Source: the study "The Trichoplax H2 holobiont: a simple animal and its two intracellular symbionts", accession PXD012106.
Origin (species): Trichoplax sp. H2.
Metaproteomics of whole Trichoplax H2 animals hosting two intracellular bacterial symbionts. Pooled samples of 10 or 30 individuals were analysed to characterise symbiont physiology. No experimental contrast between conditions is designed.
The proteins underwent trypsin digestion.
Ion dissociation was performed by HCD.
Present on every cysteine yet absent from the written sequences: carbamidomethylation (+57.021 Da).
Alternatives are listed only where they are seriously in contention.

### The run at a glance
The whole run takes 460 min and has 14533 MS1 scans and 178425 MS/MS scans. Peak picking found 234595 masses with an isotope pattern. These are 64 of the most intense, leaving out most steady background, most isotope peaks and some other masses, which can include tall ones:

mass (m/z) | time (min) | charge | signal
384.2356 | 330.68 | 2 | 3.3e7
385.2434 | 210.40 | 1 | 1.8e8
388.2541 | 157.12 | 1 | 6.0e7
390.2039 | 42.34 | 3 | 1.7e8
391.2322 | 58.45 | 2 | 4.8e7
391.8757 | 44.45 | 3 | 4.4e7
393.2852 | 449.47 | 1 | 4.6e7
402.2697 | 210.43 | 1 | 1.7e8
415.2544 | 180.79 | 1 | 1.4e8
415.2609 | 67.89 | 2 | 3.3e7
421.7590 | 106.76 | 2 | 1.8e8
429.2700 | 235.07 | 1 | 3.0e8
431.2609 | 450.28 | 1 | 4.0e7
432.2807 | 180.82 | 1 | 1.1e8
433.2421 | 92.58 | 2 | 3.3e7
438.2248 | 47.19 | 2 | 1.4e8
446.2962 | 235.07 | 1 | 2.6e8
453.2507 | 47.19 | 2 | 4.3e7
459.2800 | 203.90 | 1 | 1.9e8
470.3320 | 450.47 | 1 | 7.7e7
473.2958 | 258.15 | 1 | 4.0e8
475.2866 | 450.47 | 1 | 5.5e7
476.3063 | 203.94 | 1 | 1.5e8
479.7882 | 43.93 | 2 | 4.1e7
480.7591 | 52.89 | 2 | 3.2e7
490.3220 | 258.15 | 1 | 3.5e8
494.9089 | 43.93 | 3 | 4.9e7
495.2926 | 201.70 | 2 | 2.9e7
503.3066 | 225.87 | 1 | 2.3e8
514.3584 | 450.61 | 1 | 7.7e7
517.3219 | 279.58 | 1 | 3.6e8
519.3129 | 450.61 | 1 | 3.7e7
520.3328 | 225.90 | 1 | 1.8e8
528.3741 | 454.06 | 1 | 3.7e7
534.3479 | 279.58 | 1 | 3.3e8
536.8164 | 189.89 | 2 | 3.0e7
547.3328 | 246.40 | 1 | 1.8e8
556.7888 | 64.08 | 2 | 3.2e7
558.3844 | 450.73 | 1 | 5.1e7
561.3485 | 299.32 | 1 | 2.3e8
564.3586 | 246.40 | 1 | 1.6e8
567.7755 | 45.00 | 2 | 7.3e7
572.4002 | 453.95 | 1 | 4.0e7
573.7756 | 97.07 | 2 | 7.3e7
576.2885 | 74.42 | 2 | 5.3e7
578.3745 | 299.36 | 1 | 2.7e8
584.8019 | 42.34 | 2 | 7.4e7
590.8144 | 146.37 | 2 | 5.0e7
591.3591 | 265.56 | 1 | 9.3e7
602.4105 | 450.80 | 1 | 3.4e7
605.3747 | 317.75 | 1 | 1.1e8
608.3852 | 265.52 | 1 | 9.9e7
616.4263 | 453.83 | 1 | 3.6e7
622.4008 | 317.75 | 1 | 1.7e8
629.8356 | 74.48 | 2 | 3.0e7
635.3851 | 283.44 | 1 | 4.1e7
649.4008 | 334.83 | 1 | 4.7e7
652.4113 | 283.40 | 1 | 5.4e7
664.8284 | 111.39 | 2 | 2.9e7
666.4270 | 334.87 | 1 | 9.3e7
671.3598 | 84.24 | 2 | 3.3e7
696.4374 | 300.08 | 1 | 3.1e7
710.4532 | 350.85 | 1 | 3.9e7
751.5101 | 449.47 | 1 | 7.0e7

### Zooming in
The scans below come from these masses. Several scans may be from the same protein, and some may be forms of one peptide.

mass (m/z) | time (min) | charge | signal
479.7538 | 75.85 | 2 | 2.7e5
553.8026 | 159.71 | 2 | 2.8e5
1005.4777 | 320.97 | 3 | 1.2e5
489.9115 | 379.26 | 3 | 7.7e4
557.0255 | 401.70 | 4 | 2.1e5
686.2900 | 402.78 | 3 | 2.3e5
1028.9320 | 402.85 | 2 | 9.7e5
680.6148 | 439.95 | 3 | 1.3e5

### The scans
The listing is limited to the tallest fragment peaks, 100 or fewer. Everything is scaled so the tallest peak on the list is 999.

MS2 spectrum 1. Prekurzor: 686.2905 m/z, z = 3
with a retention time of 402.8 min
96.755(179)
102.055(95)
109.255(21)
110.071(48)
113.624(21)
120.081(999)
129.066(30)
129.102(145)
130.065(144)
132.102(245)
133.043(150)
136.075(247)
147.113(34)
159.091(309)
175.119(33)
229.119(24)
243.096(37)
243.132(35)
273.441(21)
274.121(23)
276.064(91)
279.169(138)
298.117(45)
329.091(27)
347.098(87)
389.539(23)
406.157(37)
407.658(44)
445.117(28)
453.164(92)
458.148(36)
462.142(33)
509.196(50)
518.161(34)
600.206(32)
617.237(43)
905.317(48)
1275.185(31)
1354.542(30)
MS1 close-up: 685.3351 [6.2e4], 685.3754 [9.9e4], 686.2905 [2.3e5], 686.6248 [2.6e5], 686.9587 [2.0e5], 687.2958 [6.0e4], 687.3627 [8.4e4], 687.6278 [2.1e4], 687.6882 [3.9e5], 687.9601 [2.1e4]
Fragment matches:
102.055	imm E
120.081	imm F
132.102	y1
133.043	imm C(cam)
159.091	imm W
229.119	internal VE
274.121	internal CL
276.064	internal DC
279.169	y2
462.142	internal WCD
518.161	b5
600.206	b6-NH3
617.237	b6
905.317	b8
Candidates, best first:
1) QGGDCVQCLVEWCDAFL 0.90
Source protein: Barrier-to-autointegration factor-like protein (TRIADDRAFT_30004, B3S6G9, Trichoplax adhaerens)

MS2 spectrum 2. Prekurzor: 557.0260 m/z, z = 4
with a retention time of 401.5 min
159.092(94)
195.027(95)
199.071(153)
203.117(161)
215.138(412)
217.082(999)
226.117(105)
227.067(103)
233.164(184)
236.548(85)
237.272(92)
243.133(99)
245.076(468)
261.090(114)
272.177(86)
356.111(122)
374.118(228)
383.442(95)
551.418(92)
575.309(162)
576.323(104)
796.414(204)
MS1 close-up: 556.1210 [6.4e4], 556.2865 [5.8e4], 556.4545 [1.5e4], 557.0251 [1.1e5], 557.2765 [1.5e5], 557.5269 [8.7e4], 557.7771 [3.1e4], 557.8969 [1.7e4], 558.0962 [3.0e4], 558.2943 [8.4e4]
Fragment matches:
159.092	imm W
215.138	internal TI
217.082	a2
227.067	b2-H2O
243.133	internal EL
245.076	b2
261.090	internal ME
356.111	b3-H2O
374.118	b3
575.309	y5
796.414	y13++
Candidates, best first:
1) DEELFMEWLKDTIDANKK 0.60
2) something unlisted 0.40
Source protein: Barrier-to-autointegration factor-like protein (TRIADDRAFT_30004, B3S6G9, Trichoplax adhaerens), if the peptide is right

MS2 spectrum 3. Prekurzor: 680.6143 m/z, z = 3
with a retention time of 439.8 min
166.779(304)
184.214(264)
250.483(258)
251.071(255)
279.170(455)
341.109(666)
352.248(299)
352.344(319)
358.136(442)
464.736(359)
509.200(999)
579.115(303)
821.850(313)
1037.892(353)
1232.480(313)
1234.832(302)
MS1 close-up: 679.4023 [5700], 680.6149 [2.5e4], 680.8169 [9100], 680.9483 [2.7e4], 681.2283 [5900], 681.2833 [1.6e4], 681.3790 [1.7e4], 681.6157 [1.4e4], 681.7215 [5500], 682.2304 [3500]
Fragment matches:
279.170	y2
341.109	b4
Candidates, best first:
1) [-17.0265]-QGGDCVQCLVEWCDAFL 0.60
2) something unlisted 0.40
Source protein: Barrier-to-autointegration factor-like protein (TRIADDRAFT_30004, B3S6G9, Trichoplax adhaerens), if the peptide is right

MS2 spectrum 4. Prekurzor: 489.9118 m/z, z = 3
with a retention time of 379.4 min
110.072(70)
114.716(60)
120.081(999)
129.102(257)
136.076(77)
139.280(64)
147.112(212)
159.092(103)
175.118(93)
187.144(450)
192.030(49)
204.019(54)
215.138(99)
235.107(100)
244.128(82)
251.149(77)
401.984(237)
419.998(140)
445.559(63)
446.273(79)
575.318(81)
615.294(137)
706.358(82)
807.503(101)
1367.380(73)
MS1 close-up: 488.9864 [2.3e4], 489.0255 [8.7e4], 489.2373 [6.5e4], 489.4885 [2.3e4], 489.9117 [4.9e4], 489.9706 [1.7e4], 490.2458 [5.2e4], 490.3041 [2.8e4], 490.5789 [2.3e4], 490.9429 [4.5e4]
Fragment matches:
120.081	imm F
129.102	y1-H2O
147.112	y1
159.092	imm W
244.128	b2
446.273	y3
575.318	y4
615.294	b5
706.358	y5
Candidates, best first:
1) KDEELFMEWLK 0.99
Source protein: Barrier-to-autointegration factor-like protein (TRIADDRAFT_30004, B3S6G9, Trichoplax adhaerens)

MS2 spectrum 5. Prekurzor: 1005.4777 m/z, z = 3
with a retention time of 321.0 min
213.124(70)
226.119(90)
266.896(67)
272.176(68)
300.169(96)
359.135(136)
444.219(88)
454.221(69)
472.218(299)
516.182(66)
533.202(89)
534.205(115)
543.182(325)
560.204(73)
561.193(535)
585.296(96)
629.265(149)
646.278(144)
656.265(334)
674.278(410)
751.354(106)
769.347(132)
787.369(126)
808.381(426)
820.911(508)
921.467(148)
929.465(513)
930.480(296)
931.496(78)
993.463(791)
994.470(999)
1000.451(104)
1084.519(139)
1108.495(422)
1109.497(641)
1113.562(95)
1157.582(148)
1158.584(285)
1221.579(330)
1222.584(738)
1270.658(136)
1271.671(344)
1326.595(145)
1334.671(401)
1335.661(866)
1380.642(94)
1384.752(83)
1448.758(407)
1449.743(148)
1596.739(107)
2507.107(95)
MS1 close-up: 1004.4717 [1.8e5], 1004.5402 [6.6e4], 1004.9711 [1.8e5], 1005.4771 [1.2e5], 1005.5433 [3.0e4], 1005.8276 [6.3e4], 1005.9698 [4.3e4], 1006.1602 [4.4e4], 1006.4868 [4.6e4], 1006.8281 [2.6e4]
Fragment matches: no ion series assigned
Candidates, best first: not identified

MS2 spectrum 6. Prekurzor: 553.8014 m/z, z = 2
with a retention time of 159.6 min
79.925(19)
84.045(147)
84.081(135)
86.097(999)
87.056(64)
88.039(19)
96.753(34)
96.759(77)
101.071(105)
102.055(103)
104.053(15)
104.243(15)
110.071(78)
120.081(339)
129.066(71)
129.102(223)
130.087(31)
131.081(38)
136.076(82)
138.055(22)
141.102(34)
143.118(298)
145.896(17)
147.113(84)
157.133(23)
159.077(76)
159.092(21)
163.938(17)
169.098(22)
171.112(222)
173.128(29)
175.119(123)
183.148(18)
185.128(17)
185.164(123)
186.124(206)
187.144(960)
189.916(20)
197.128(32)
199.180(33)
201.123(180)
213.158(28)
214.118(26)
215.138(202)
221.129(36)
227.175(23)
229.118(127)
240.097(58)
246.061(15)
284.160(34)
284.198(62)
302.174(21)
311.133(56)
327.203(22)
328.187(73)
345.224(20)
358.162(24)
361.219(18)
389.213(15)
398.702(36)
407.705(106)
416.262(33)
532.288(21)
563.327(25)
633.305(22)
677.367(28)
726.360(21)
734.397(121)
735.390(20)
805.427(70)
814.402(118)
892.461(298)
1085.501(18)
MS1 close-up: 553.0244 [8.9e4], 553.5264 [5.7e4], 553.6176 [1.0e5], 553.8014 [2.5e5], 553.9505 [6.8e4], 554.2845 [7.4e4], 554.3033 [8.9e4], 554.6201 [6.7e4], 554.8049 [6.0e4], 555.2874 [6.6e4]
Fragment matches:
86.097	imm L/I
87.056	imm N
101.071	internal AG-CO
120.081	imm F
129.066	internal AG
131.081	internal SA-CO
143.118	internal GL-CO
159.077	internal SA
171.112	internal GL
173.128	internal LS-CO
175.119	y1
187.144	a2
197.128	b2-H2O
201.123	internal LS
215.138	b2
284.160	b3-H2O
302.174	b3
345.224	y3
416.262	y4
563.327	y5
677.367	y6
734.397	y7
805.427	y8
892.461	y9
Candidates, best first:
1) TLSAGNFAGLR 0.99
Source protein: LIM zinc-binding domain-containing protein (TRIADDRAFT_9099, B3SAW7, Trichoplax adhaerens)

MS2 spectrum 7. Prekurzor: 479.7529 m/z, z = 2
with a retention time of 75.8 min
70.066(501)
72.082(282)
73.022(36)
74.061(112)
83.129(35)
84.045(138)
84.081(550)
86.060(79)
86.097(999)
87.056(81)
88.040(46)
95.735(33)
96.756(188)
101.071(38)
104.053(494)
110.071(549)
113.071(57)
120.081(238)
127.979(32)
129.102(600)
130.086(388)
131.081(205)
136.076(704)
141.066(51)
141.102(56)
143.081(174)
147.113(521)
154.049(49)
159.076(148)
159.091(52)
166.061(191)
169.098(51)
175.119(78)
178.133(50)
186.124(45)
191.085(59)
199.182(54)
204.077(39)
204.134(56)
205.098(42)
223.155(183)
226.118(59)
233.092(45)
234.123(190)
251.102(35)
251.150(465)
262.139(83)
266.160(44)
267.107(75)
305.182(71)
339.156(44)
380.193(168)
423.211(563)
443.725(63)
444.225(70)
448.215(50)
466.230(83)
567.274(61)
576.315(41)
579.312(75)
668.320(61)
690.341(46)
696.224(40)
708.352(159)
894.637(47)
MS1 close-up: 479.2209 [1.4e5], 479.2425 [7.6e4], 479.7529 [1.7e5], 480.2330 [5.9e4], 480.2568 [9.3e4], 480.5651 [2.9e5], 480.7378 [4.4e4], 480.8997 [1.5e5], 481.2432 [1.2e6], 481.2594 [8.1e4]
Fragment matches:
84.045	imm E-H2O
84.081	imm K-NH3
86.097	imm L/I
88.040	imm D
110.071	imm H
120.081	imm F
129.102	y1-H2O
130.086	y1-NH3
147.113	y1
205.098	internal GF
223.155	a2
251.150	b2
262.139	y2
267.107	internal HE
380.193	b3
423.211	y7++
448.215	y4-H2O
466.230	y4
579.312	y5
690.341	y6-H2O
708.352	y6
Candidates, best first:
1) LHEIGFDK 0.99
Source protein: Barrier-to-autointegration factor-like protein (TRIADDRAFT_30004, B3S6G9, Trichoplax adhaerens)

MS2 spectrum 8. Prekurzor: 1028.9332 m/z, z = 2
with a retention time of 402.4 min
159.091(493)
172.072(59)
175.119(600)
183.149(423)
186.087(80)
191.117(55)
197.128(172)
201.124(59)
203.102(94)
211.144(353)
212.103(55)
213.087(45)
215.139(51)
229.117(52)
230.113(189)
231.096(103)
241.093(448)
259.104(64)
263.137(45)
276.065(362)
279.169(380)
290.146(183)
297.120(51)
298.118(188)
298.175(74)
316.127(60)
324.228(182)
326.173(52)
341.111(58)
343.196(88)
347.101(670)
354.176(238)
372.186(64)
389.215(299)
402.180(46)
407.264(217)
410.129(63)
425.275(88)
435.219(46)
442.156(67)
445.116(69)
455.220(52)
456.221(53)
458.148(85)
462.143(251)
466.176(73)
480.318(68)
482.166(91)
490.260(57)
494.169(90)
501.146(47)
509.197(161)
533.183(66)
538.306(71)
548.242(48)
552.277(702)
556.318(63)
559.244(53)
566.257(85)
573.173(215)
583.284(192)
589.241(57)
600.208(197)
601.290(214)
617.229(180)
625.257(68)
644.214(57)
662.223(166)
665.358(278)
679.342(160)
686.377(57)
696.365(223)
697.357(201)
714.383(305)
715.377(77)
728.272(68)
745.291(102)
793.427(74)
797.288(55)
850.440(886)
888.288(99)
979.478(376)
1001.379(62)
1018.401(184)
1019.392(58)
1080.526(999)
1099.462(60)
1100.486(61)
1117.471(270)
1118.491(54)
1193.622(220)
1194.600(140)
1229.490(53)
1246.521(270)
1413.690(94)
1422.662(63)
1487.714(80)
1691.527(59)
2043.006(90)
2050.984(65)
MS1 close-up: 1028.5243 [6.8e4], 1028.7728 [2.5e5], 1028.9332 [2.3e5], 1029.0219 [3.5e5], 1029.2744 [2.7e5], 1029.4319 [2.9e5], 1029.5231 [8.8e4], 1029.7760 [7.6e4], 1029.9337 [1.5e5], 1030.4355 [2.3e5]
Fragment matches:
159.091	imm W
186.087	b2
279.169	y2
341.111	b4-NH3
501.146	b5-NH3
600.208	b6-NH3
617.229	b6
625.257	y5
728.272	b7-NH3
745.291	b7
888.288	b8-NH3
1001.379	b9-NH3
1018.401	b9
1099.462	b10-H2O
1117.471	b10
1229.490	b11-NH3
1246.521	b11
Candidates, best first:
1) QGGDCVQCLVEWCDAFL 0.99
Source protein: Barrier-to-autointegration factor-like protein (TRIADDRAFT_30004, B3S6G9, Trichoplax adhaerens)

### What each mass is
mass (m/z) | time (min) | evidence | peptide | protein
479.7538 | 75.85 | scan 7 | LHEIGFDK | Barrier-to-autointegration factor-like protein (B3S6G9)
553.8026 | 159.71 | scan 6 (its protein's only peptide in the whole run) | TLSAGNFAGLR | LIM zinc-binding domain-containing protein (B3SAW7) (rests on one peptide)
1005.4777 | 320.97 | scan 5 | no label | -
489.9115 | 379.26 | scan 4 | KDEELFMEWLK | Barrier-to-autointegration factor-like protein (B3S6G9)
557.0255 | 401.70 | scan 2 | DEELFMEWLKDTIDANKK (uncertain) | Barrier-to-autointegration factor-like protein (B3S6G9), if the peptide is right
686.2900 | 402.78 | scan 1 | QGGDCVQCLVEWCDAFL | Barrier-to-autointegration factor-like protein (B3S6G9)
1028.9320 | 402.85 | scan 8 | QGGDCVQCLVEWCDAFL | Barrier-to-autointegration factor-like protein (B3S6G9)
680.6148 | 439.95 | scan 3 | [-17.0265]-QGGDCVQCLVEWCDAFL (uncertain) | Barrier-to-autointegration factor-like protein (B3S6G9), if the peptide is right

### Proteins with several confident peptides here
- Scans 1, 4, 7 and 8: 3 peptides of Barrier-to-autointegration factor-like protein (TRIADDRAFT_30004, B3S6G9, Trichoplax adhaerens). These scans cover residues 35-42, 55-65 and 74-90 of its 90 residues. Scans 2 and 3 may belong here too.